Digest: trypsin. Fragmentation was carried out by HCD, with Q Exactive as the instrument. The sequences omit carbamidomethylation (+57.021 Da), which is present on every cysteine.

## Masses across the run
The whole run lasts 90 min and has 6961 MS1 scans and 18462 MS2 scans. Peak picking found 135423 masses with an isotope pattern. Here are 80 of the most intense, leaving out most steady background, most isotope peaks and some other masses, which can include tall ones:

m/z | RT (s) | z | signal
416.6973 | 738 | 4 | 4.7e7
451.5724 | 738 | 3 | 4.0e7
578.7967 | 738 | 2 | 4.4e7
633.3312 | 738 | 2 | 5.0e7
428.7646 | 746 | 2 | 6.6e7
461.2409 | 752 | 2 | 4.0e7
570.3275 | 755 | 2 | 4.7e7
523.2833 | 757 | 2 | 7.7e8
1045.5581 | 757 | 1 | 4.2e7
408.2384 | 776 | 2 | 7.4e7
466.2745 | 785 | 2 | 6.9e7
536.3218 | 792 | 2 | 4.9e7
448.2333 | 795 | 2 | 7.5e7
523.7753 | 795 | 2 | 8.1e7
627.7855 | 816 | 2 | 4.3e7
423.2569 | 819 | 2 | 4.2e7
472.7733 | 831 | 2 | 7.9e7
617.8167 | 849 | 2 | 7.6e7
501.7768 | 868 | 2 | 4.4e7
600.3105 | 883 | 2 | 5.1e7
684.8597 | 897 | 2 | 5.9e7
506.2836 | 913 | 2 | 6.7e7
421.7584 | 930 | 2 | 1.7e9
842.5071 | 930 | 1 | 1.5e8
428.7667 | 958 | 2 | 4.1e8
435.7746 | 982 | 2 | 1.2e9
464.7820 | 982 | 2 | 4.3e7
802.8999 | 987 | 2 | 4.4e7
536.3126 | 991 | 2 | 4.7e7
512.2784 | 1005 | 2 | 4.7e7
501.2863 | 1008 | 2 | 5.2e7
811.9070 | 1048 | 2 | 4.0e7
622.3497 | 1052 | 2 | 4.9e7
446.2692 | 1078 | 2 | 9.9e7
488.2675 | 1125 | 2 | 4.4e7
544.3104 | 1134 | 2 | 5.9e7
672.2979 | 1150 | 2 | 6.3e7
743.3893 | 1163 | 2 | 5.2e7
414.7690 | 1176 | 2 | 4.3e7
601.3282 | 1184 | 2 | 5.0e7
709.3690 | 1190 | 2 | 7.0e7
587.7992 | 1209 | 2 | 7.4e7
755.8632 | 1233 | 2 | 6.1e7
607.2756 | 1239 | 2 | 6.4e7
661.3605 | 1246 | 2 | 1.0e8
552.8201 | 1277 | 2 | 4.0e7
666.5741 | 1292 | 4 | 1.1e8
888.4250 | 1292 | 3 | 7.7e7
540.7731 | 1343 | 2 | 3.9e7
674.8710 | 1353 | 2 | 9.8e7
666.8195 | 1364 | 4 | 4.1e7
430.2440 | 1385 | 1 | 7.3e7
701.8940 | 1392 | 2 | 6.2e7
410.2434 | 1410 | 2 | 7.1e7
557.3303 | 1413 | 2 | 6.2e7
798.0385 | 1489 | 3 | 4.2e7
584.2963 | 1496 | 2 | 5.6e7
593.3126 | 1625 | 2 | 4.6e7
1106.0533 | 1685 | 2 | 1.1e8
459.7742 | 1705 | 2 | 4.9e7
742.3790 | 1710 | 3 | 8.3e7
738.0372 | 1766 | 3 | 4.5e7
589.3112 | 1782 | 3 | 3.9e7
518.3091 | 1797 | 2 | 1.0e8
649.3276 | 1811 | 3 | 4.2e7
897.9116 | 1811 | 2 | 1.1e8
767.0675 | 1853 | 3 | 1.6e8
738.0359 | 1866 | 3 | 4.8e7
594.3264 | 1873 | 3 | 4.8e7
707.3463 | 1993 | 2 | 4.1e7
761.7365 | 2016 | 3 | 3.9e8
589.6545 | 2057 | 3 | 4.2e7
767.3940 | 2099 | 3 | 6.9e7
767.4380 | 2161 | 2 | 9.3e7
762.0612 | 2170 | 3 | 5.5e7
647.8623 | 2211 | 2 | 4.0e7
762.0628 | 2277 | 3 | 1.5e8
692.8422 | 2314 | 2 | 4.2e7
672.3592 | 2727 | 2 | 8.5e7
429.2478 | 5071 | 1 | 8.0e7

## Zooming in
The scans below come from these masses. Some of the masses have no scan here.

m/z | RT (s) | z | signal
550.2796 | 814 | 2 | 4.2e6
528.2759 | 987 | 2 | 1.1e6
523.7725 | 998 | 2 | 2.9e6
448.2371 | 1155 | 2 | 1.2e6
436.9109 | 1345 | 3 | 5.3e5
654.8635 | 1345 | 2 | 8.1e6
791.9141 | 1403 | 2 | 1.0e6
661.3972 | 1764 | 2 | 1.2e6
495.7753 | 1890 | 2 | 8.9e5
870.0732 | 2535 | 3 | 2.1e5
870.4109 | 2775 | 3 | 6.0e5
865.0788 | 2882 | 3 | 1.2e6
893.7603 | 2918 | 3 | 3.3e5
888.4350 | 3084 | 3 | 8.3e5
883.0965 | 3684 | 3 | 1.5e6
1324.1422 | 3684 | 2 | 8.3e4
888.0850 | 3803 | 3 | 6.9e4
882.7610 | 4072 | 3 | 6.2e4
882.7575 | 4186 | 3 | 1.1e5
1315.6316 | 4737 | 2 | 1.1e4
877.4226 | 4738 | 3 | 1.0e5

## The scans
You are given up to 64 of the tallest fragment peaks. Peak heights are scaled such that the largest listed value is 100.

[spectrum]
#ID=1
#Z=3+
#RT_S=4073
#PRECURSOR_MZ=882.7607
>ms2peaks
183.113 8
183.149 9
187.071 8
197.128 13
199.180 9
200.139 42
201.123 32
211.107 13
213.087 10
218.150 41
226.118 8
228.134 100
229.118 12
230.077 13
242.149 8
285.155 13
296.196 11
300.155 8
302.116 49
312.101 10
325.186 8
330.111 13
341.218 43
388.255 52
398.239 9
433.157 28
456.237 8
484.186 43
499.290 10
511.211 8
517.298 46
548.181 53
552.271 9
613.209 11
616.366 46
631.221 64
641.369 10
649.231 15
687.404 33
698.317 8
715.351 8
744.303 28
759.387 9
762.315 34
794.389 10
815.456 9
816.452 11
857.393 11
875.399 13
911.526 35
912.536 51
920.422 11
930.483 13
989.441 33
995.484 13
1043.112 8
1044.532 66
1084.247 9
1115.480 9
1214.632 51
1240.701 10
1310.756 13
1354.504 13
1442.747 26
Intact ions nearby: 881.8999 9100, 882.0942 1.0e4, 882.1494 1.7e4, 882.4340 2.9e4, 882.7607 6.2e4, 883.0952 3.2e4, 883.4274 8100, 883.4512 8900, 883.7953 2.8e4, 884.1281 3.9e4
Candidates, best first: {"[-17.0265]-QSMPGM[+15.9949]MDTILNLGLNDEAVEGLAK": "high, 85%", "anything else": "very low, 15%"}
Peak assignments: 631.221 b6, 548.181 internal PGM[+15.9949]MD, 388.255 y4, 302.116 a3, 616.366 y6, 517.298 y5, 341.218 internal ILN, 484.186 b5, 200.139 y2-H2O, 218.150 y2, 687.404 y7, 201.123 y2-NH3, 433.157 internal MPGM[+15.9949], 1442.747 y14, 649.231 internal PGM[+15.9949]MDT, 285.155 internal NLG, 330.111 b3, 816.452 y8, 613.209 b6-H2O, 499.290 y5-H2O, 312.101 b3-H2O, 398.239 internal LNLG, 242.149 internal GLA, 300.155 internal EAV

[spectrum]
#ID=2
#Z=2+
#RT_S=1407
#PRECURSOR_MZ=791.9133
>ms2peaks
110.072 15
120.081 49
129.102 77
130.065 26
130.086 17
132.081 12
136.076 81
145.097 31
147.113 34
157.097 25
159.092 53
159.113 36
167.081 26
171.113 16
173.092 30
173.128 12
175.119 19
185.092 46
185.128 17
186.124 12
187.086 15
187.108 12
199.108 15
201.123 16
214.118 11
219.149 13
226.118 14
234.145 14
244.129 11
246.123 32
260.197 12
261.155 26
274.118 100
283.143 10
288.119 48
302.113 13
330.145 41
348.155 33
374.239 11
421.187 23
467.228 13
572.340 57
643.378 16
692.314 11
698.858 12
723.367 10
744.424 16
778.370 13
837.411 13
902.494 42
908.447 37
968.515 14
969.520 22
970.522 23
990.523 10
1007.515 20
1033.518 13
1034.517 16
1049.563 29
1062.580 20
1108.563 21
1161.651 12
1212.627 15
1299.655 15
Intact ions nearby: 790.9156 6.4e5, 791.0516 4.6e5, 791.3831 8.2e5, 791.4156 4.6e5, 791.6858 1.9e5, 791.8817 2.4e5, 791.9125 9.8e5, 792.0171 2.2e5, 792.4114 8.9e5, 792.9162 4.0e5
Candidates, best first: {"SVPSYFGTTAPTINK": "very high, 99%"}
Peak assignments: 136.076 Y immonium, 129.102 y1-H2O, 572.340 y5, 120.081 F immonium, 902.494 y9, 330.145 internal PSY-H2O, 159.113 a2, 147.113 y1, 348.155 internal PSY, 1049.563 y10, 261.155 y2, 130.086 y1-NH3, 643.378 y6, 744.424 y7, 1212.627 y11, 1299.655 y12, 698.858 y13++, 187.108 b2, 244.129 y2-NH3, 374.239 y3

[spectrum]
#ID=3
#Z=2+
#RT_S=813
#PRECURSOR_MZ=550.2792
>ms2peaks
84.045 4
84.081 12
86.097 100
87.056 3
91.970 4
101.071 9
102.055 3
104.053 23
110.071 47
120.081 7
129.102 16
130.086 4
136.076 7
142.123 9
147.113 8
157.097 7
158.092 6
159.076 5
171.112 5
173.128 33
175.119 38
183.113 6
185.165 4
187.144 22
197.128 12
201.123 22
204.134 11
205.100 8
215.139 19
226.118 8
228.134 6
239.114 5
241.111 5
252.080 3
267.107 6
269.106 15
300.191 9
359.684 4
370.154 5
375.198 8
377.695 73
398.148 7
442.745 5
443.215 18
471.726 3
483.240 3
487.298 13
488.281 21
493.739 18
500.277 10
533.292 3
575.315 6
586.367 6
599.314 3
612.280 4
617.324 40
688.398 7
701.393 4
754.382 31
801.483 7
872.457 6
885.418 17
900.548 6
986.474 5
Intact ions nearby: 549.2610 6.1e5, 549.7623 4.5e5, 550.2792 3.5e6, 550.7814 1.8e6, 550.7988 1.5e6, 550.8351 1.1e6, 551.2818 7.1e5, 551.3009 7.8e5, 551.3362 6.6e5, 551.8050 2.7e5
Candidates, best first: {"ITMHELAER": "high, 90%"}
Peak assignments: 86.097 L/I immonium, 377.695 y6++, 110.071 H immonium, 617.324 y5, 175.119 y1, 754.382 y6, 104.053 M immonium, 187.144 a2, 488.281 y4, 215.139 b2, 443.215 y7++, 493.739 y8++, 885.418 y7, 269.106 internal MH, 197.128 b2-H2O, 375.198 y3, 398.148 internal MHE, 158.092 y1-NH3, 267.107 internal HE, 241.111 internal MH-CO, 986.474 y8, 239.114 internal HE-CO, 370.154 internal TMH, 84.045 E-H2O immonium, 612.280 b5, 102.055 E immonium, 483.240 b4, 599.314 y5-H2O

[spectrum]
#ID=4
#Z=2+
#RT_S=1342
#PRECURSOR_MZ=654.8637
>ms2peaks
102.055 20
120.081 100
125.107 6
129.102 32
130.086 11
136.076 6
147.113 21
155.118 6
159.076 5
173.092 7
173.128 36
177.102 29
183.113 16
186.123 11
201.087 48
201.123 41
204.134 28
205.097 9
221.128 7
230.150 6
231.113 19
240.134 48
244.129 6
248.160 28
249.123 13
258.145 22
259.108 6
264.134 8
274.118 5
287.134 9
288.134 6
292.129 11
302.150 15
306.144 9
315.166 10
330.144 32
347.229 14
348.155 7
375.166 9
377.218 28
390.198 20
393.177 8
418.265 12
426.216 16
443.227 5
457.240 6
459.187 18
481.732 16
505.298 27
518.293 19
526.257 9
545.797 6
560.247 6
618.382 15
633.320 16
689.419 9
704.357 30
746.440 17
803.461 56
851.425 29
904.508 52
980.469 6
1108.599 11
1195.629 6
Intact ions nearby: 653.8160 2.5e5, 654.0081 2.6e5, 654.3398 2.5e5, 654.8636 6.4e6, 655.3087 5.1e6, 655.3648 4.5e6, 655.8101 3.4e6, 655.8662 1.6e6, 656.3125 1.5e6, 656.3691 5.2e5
Candidates, best first: {"LSGFTGGAISAVTK": "very high, 99%"}
Peak assignments: 120.081 F immonium, 803.461 y9, 904.508 y10, 240.134 b3-H2O, 201.123 b2, 173.128 a2, 129.102 y1-H2O, 177.102 internal GF-CO, 248.160 y2, 505.298 y5, 258.145 b3, 147.113 y1, 231.113 internal FT-H2O, 746.440 y8, 183.113 b2-H2O, 618.382 y6, 347.229 y3, 249.123 internal FT, 418.265 y4, 130.086 y1-NH3, 1108.599 y12, 292.129 internal SGF, 306.144 internal GFT, 689.419 y7, 287.134 internal TGGA, 205.097 internal GF, 393.177 internal SGFT, 221.128 internal FT-CO, 230.150 a3, 288.134 internal GFT-H2O, 1195.629 y13, 545.797 y12-H2O++, 159.076 internal TG, 274.118 internal SGF-H2O

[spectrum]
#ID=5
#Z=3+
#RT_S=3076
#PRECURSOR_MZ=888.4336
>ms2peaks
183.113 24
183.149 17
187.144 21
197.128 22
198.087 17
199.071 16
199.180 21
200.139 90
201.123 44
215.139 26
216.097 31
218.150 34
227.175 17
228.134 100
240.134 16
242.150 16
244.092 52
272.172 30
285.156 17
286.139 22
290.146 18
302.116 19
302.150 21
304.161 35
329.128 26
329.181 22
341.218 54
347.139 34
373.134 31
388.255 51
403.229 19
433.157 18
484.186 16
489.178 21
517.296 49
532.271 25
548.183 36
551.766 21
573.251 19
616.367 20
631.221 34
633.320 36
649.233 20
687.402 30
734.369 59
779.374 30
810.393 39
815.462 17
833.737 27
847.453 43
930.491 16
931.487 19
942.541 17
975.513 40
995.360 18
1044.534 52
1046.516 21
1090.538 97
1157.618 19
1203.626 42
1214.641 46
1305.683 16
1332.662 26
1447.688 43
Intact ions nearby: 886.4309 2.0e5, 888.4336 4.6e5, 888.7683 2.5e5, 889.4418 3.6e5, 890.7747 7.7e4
Relative to scan 1, the neutral mass is about 17.02 Da heavier. The peaks in common include scan 1's y2, y4, y5, y6 and y7. Moved by the same mass: scan 1's b3 to 347.139.
Candidates, best first: {"QSMPGM[+15.9949]MDTILNLGLNDEAVEGLAK": "moderate, 80%", "QSMPGMM[+15.9949]DTILNLGLNDEAVEGLAK": "very low, 10%"}
Peak assignments (first sequence): 200.139 y2-H2O, 341.218 internal ILN, 388.255 y4, 517.296 y5, 201.123 y2-NH3, 548.183 internal PGM[+15.9949]MD, 218.150 y2, 347.139 b3, 631.221 b6-NH3, 216.097 b2, 687.402 y7, 329.128 b3-H2O, 286.139 internal VEG, 616.367 y6, 649.233 internal PGM[+15.9949]MDT, 302.116 internal PGM[+15.9949], 433.157 internal MPGM[+15.9949], 995.360 b9, 285.156 internal NLG, 198.087 b2-H2O, 242.150 internal GLA, 484.186 b5-NH3, 199.071 b2-NH3

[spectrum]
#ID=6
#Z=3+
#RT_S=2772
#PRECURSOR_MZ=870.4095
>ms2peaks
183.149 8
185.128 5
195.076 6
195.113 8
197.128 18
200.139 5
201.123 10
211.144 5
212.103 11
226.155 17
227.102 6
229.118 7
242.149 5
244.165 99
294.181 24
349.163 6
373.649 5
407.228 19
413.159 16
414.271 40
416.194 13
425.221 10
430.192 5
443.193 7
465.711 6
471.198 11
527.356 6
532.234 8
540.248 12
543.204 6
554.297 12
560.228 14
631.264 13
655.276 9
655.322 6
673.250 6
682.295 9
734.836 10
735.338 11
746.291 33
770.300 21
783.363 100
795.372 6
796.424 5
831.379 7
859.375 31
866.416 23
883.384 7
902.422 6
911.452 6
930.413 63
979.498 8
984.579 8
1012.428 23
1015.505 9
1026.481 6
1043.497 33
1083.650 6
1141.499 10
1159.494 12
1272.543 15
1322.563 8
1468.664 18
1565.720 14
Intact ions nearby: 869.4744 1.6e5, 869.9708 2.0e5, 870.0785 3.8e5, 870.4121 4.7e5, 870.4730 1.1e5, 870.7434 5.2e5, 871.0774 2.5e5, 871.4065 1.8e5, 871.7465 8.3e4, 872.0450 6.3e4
Candidates, best first: {"M[+15.9949]QHFADIALPPVMDDDIEFYPK picked at isotope +1": "very high, 98%"}
Peak assignments: 783.363 y13++, 244.165 y2, 930.413 b8, 746.291 b6, 1043.497 b9, 859.375 b7, 294.181 internal PPV, 866.416 y15-H2O++, 407.228 y3, 197.128 internal PV, 1468.664 y12, 226.155 y2-H2O, 413.159 b3, 1272.543 y10, 560.228 b4, 1565.720 y13, 631.264 b5, 554.297 y4, 540.248 internal PPVMD, 471.198 internal HFAD, 212.103 b2-CH4SO, 735.338 y12++ isotope, 1141.499 y9, 425.221 internal PPVM, 734.836 y12++, 201.123 internal DI-CO, 655.276 internal PPVMDD, 682.295 b6-CH4SO, 1015.505 a9, 979.498 b9-CH4SO, 183.149 internal LP-CO, 532.234 a4, 195.113 internal PP, 229.118 internal DI, 831.379 a7, 443.193 internal PVMD, 465.711 b8++, 1026.481 y8, 543.204 b4-NH3, 911.452 y7, 349.163 b3-CH4SO, 673.250 internal PVMDDD, 902.422 a8, 795.372 b7-CH4SO, 373.649 b6++, 796.424 y6, 211.144 internal LP, 430.192 b7++, 185.128 internal IA

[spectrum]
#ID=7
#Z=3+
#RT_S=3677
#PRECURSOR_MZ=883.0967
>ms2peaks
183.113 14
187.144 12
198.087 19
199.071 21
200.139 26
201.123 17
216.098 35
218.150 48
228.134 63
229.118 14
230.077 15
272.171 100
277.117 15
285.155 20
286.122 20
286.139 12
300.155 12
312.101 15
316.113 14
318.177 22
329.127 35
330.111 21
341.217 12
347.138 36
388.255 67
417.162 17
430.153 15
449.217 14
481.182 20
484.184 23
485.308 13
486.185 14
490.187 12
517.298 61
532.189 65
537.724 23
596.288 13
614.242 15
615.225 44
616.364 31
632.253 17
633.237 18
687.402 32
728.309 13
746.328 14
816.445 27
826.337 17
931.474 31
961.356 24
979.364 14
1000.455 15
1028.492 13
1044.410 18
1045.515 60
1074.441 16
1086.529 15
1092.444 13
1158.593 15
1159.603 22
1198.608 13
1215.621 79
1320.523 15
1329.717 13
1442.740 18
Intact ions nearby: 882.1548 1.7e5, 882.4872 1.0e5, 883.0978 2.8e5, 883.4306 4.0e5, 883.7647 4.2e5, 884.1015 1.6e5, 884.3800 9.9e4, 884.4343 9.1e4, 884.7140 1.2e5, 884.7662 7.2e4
Compared with scan 1, this peptide measures about 1.01 Da heavier. The peaks in common include that scan's y2, y4, y5, y6, y7, y8 and y14.
Candidates, best first: {"QSMPGMMDTILNLGLNDEAVEGLAK": "very high, 99%"}
Peak assignments: 1215.621 y12, 388.255 y4, 532.189 internal PGMMD, 228.134 internal LN, 517.298 y5, 1045.515 y10, 218.150 y2, 615.225 b6-NH3, 347.138 b3, 329.127 b3-H2O, 216.098 b2, 687.402 y7, 616.364 y6, 931.474 y9, 816.445 y8, 200.139 y2-H2O, 961.356 b9-H2O, 484.184 b5-NH3, 1159.603 y11 isotope, 330.111 b3-NH3, 199.071 b2-NH3, 286.122 internal MPG, 285.155 internal NLG, 198.087 b2-H2O, 633.237 internal PGMMDT, 1442.740 y14, 632.253 b6, 417.162 internal MPGM, 201.123 y2-NH3, 1074.441 b10-H2O, 430.153 internal NDEA, 1158.593 y11, 614.242 b6-H2O, 230.077 internal ND, 229.118 internal VE, 979.364 b9, 316.113 internal DEA, 1028.492 y10-NH3, 1092.444 b10, 286.139 internal VEG, 300.155 internal EAV, 341.217 internal ILN

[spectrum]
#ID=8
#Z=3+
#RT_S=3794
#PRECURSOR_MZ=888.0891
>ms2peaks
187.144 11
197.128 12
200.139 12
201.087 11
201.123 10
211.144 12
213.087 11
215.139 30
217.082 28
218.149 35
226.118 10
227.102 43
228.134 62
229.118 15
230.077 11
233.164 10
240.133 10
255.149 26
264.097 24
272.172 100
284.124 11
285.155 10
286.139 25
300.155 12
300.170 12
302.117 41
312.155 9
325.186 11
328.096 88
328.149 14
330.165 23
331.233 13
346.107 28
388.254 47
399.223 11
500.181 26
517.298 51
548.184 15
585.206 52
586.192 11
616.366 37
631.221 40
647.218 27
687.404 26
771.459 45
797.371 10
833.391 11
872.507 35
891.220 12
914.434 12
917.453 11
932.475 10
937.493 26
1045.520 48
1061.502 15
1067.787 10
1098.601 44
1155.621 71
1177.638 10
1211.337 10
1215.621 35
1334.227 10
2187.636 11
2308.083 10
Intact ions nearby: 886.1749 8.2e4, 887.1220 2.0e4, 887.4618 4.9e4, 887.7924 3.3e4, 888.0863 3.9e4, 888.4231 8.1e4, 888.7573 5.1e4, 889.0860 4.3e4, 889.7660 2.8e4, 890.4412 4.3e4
Candidates, best first: {"[-17.0265]-QSM[+15.9949]PGMM[+15.9949]DTILNLGLNDEAVEGLAK": "low, 45%", "[-17.0265]-QSM[+15.9949]PGM[+15.9949]MDTILNLGLNDEAVEGLAK": "low, 40%"}
Peak assignments (first sequence): 328.096 b3-H2O, 517.298 y5, 1045.520 y10, 388.254 y4, 302.117 internal M[+15.9949]PG, 631.221 b6, 616.366 y6, 218.149 y2, 1215.621 y12, 346.107 b3, 687.404 y7, 500.181 b5, 286.139 internal VEG, 330.165 internal DTI, 548.184 internal PGMM[+15.9949]D, 331.233 y3, 300.155 internal EAV, 200.139 y2-H2O, 300.170 y6-NH3++, 399.223 internal VEGL, 201.123 y2-NH3, 285.155 internal NLG, 312.155 internal DTI-H2O

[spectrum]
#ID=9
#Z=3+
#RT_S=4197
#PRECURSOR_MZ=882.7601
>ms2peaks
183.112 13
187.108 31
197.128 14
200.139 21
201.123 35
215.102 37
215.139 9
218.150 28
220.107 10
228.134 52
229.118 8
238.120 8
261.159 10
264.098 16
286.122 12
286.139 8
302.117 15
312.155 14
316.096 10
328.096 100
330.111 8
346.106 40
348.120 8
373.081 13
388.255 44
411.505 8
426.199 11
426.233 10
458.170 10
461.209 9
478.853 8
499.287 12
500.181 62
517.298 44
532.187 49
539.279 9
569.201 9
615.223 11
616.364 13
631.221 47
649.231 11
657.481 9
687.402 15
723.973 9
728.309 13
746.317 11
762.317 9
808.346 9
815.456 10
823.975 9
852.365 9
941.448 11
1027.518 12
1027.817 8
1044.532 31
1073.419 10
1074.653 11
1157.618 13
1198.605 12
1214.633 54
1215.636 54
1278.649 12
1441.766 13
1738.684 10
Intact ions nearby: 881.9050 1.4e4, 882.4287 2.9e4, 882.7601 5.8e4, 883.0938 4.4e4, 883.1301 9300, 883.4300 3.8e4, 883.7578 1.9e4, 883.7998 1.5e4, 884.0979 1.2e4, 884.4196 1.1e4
The same precursor as scan 1, but 2 min later. A modification may sit on another residue here, which would move the fragments between the two sites. Recurring here: scan 1's b6, y2, y4, y5, y6 and y7.
Candidates, best first: {"[-17.0265]-QSM[+15.9949]PGMMDTILNLGLNDEAVEGLAK": "high, 90%"}
Peak assignments: 328.096 b3-H2O, 500.181 b5, 228.134 internal LN, 532.187 internal PGMMD, 631.221 b6, 517.298 y5, 388.255 y4, 346.106 b3, 201.123 y2-NH3, 218.150 y2, 200.139 y2-H2O, 302.117 internal M[+15.9949]PG, 687.402 y7, 197.128 internal TI-H2O, 616.364 y6, 286.122 internal PGM, 499.287 y5-H2O, 1073.419 b10-H2O, 215.139 internal TI, 461.209 internal MDTI, 229.118 internal VE, 286.139 internal VEG, 348.120 internal MDT, 330.111 internal MDT-H2O

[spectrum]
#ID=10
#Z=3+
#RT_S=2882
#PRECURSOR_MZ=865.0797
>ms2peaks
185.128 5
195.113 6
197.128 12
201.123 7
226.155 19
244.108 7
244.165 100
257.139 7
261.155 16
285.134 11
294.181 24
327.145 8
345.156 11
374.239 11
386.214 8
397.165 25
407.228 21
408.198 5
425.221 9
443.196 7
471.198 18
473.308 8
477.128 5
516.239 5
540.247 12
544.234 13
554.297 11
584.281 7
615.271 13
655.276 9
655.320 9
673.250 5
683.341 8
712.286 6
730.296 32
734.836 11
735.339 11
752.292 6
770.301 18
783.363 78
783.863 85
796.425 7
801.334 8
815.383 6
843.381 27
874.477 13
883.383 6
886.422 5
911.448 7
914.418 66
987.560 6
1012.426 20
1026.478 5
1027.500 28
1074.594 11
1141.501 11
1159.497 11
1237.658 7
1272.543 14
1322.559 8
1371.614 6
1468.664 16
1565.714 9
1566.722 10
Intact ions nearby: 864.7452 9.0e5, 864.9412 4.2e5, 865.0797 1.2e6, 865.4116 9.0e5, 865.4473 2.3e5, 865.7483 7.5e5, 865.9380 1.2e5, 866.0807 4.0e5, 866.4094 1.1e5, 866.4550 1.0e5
Candidates, best first: {"MQHFADIALPPVMDDDIEFYPK picked at isotope +1": "very high, 99%"}
Peak assignments: 244.165 y2, 783.863 y13++ isotope, 783.363 y13++, 914.418 b8, 730.296 b6, 1027.500 b9, 843.381 b7, 397.165 b3, 294.181 internal PPV, 407.228 y3, 226.155 y2-H2O, 471.198 internal HFAD, 1468.664 y12, 1272.543 y10, 615.271 b5, 544.234 b4, 540.247 internal PPVMD, 197.128 internal PV, 735.339 y12++ isotope, 285.134 internal HF, 734.836 y12++, 1141.501 y9, 554.297 y4, 1566.722 y13 isotope, 425.221 internal PPVM, 655.276 internal PPVMDD, 1565.714 y13, 683.341 y5, 796.425 y6, 443.196 internal PVMD, 911.448 y7, 257.139 internal HF-CO, 815.383 a7, 712.286 b6-H2O, 195.113 internal PP, 1371.614 y11, 516.239 a4, 673.250 internal PVMDDD, 185.128 internal IA, 1026.478 y8, 477.128 internal MDDD, 886.422 a8

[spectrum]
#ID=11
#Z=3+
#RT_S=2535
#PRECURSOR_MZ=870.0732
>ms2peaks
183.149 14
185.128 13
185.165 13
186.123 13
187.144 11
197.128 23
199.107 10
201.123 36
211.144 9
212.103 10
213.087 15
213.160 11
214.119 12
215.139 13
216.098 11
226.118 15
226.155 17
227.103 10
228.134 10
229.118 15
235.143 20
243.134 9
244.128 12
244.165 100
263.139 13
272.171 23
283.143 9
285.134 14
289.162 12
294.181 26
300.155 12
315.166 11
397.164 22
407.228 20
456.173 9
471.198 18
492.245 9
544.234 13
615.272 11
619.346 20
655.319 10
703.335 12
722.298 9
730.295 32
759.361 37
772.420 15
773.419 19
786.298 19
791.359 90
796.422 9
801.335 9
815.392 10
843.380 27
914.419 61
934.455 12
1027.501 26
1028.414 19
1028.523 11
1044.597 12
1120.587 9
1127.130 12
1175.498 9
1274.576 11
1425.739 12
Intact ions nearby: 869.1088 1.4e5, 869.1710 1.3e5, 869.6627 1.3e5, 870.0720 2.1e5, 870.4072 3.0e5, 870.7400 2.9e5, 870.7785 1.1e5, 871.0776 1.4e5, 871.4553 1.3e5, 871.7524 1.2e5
Candidates, best first: {"MQHFADIALPPVM[+15.9949]DDDIEFYPK": "high, 90%"}
Peak assignments: 244.165 y2, 791.359 y13++, 914.419 b8, 759.361 y13-CH4SO++, 730.295 b6, 843.380 b7, 1027.501 b9, 294.181 internal PPV, 397.164 b3, 407.228 y3, 471.198 internal HFAD, 226.155 y2-H2O, 544.234 b4, 300.155 internal ADI, 615.272 b5, 796.422 y6

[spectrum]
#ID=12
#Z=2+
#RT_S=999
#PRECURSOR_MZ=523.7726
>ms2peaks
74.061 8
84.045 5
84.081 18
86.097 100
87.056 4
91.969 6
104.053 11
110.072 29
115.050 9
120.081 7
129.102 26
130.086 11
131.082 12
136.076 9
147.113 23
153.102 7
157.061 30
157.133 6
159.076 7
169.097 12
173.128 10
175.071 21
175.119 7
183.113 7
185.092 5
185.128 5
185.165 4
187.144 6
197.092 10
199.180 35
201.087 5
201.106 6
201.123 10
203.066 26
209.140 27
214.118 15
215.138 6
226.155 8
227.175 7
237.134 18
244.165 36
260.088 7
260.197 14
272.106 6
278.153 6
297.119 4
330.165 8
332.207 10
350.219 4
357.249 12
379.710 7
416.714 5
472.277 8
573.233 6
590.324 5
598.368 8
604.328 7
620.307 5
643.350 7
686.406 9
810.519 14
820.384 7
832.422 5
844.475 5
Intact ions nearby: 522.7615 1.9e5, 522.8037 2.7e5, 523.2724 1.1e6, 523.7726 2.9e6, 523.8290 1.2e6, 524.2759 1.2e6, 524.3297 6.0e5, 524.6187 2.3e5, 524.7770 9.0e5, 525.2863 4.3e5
Candidates, best first: {"SDGTTIDLPK": "very high, 99%"}
Peak assignments: 86.097 L/I immonium, 244.165 y2, 129.102 y1-H2O, 203.066 b2, 147.113 y1, 175.071 a2, 84.081 K-NH3 immonium, 357.249 y3, 130.086 y1-NH3, 686.406 y6, 74.061 T immonium, 472.277 y4, 226.155 y2-H2O, 330.165 internal TID, 260.088 b3, 844.475 y8

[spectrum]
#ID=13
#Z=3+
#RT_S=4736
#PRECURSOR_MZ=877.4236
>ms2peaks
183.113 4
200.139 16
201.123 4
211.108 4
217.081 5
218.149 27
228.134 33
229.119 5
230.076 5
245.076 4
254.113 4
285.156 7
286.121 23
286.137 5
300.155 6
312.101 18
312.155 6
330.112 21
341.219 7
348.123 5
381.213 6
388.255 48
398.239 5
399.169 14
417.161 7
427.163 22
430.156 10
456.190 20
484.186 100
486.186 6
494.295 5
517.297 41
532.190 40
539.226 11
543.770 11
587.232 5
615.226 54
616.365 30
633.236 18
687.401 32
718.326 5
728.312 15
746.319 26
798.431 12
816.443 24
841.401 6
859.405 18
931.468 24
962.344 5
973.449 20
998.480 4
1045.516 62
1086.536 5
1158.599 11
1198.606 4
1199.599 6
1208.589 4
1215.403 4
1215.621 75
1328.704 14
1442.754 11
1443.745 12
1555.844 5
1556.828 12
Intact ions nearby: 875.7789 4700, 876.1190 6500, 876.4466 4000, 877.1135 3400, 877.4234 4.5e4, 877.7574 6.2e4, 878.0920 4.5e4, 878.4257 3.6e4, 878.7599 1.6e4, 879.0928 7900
Against scan 9, the neutral mass is about 16.01 Da lighter. Shared peaks include scan 9's y2, y4, y5, y6 and y7. Moved by the same mass: scan 9's b6 to 615.226.
Candidates, best first: {"[-17.0265]-QSMPGMMDTILNLGLNDEAVEGLAK": "very high, 99%"}
Peak assignments: 484.186 b5, 1215.621 y12, 1045.516 y10, 615.226 b6, 388.255 y4, 517.297 y5, 532.190 internal PGMMD, 228.134 internal LN, 687.401 y7, 616.365 y6, 218.149 y2, 816.443 y8, 931.468 y9, 286.121 internal MPG, 427.163 b4, 330.112 b3, 456.190 a5, 633.236 internal PGMMDT, 312.101 b3-H2O, 200.139 y2-H2O, 399.169 a4, 1328.704 y13, 798.431 y8-H2O, 1442.754 y14, 1158.599 y11, 430.156 internal NDEA, 417.161 internal MPGM, 285.156 internal NLG, 341.219 internal ILN, 300.155 internal EAV, 587.232 a6, 230.076 internal ND, 286.137 internal VEG, 229.119 internal VE, 962.344 b9, 217.081 internal DT, 398.239 internal LNLG, 1555.844 y15, 348.123 internal MDT, 245.076 internal DE, 211.108 internal VE-H2O, 201.123 y2-NH3

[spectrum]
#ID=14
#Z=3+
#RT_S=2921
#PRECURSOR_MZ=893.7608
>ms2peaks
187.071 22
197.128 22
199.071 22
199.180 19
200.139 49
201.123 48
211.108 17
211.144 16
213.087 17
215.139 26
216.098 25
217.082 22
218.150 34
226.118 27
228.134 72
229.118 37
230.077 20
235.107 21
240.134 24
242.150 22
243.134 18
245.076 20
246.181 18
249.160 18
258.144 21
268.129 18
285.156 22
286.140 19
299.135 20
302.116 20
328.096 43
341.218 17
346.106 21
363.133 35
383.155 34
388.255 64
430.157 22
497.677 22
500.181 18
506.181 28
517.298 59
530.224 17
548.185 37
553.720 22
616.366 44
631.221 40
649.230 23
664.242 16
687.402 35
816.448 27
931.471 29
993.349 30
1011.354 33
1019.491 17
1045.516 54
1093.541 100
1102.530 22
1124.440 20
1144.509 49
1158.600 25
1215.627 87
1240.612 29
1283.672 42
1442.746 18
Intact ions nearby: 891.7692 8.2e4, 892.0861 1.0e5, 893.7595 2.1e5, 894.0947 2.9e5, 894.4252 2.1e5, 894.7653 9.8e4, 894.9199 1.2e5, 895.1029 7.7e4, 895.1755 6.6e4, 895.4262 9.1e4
Compared with scan 7, the neutral mass is about 31.99 Da heavier. The peaks in common include scan 7's y6, y7, y8, y9, y10, y11, y12 and y14. Shifted by that mass: that scan's b9 to 1011.354, b10 to 1124.440.
Candidates, best first: {"QSM[+15.9949]PGMM[+15.9949]DTILNLGLNDEAVEGLAK": "moderate, 65%", "QSM[+15.9949]PGM[+15.9949]MDTILNLGLNDEAVEGLAK": "very low, 35%"}
Peak assignments (first sequence): 1215.627 y12, 388.255 y4, 517.298 y5, 1045.516 y10, 200.139 y2-H2O, 201.123 y2-NH3, 616.366 y6, 631.221 b6-NH3, 548.185 internal PGMM[+15.9949]D, 363.133 b3, 687.402 y7, 218.150 y2, 1011.354 b9, 993.349 b9-H2O, 931.471 y9, 816.448 y8, 1158.600 y11, 216.098 b2, 649.230 internal PGMM[+15.9949]DT, 199.071 b2-NH3, 285.156 internal NLG, 430.157 internal NDEA, 242.150 internal GLA, 346.106 b3-NH3, 302.116 internal M[+15.9949]PG, 1124.440 b10, 299.135 b3-CH4SO, 286.140 internal VEG, 500.181 b5-NH3, 268.129 internal VEG-H2O, 1442.746 y14, 341.218 internal ILN

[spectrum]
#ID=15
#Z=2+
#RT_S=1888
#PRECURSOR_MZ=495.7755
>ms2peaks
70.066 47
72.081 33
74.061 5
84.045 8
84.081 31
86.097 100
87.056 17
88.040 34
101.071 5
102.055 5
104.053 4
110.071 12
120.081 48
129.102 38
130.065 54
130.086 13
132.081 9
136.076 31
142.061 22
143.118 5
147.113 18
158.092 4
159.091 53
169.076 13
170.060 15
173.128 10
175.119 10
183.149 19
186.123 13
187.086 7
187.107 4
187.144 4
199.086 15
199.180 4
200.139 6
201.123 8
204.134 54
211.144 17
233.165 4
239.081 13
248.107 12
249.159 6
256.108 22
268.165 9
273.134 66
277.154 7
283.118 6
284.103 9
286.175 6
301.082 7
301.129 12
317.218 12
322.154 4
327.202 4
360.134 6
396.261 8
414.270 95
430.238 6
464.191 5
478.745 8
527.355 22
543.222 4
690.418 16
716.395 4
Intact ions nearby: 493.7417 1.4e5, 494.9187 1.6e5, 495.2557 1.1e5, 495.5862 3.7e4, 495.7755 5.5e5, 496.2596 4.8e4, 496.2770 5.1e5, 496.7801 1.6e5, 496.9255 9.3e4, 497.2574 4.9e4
Candidates, best first: {"NWYLPLGK": "high, 95%"}
Peak assignments: 86.097 L/I immonium, 414.270 y4, 273.134 a2, 204.134 y2, 159.091 W immonium, 70.066 P immonium, 129.102 y1-H2O, 136.076 Y immonium, 84.081 K-NH3 immonium, 527.355 y5, 183.149 internal LP-CO, 147.113 y1, 87.056 a1, 211.144 internal LP, 690.418 y6, 130.086 y1-NH3, 186.123 y2-H2O, 301.129 b2, 317.218 y3, 284.103 b2-NH3, 268.165 internal PLG, 396.261 y4-H2O, 277.154 internal YL, 249.159 internal YL-CO, 283.118 b2-H2O, 430.238 y7-NH3++, 464.191 b3, 187.107 y2-NH3

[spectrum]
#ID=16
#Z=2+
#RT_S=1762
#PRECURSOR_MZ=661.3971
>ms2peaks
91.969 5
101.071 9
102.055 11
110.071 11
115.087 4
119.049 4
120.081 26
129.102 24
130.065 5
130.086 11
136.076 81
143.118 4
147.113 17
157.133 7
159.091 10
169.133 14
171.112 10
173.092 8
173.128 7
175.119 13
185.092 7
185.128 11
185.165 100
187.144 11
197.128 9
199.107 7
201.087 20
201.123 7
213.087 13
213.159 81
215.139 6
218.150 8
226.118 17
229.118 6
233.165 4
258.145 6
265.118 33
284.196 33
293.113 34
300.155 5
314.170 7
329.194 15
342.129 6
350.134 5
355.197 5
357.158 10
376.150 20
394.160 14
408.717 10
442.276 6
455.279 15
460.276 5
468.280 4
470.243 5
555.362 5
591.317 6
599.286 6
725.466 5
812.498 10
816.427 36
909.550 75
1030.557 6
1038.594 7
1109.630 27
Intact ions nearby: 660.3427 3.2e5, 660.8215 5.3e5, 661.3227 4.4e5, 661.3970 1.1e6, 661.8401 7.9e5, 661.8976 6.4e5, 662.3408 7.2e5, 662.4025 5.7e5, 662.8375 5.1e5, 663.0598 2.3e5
Candidates, best first: {"VIAEPSGLLIGPR": "very high, 99%"}
Peak assignments: 185.165 a2, 213.159 b2, 909.550 y9, 284.196 b3, 1109.630 y11, 455.279 y9++, 329.194 y3, 175.119 y1, 102.055 E immonium, 812.498 y8, 1038.594 y10, 314.170 internal IAE, 258.145 internal SGL, 442.276 y4, 725.466 y7, 555.362 y5, 355.197 internal PSGL, 468.280 internal PSGLL

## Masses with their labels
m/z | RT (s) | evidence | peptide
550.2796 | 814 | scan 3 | ITMHELAER
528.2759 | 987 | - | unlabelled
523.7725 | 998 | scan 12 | SDGTTIDLPK
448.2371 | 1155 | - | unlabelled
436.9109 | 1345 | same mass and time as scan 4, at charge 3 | LSGFTGGAISAVTK
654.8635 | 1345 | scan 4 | LSGFTGGAISAVTK
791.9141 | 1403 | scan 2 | SVPSYFGTTAPTINK
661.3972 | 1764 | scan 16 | VIAEPSGLLIGPR
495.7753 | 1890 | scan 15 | NWYLPLGK
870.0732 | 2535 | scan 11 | MQHFADIALPPVM[+15.9949]DDDIEFYPK
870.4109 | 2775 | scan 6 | M[+15.9949]QHFADIALPPVMDDDIEFYPK picked at isotope +1
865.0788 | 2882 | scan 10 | MQHFADIALPPVMDDDIEFYPK picked at isotope +1
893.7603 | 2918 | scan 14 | QSM[+15.9949]PGMM[+15.9949]DTILNLGLNDEAVEGLAK (site uncertain)
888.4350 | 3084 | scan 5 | QSMPGM[+15.9949]MDTILNLGLNDEAVEGLAK (site uncertain)
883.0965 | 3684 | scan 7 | QSMPGMMDTILNLGLNDEAVEGLAK
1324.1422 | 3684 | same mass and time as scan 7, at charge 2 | QSMPGMMDTILNLGLNDEAVEGLAK
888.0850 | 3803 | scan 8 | [-17.0265]-QSM[+15.9949]PGMM[+15.9949]DTILNLGLNDEAVEGLAK (site uncertain)
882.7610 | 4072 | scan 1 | [-17.0265]-QSMPGM[+15.9949]MDTILNLGLNDEAVEGLAK
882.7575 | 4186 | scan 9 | [-17.0265]-QSM[+15.9949]PGMMDTILNLGLNDEAVEGLAK
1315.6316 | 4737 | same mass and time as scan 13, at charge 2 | [-17.0265]-QSMPGMMDTILNLGLNDEAVEGLAK
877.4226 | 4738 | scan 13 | [-17.0265]-QSMPGMMDTILNLGLNDEAVEGLAK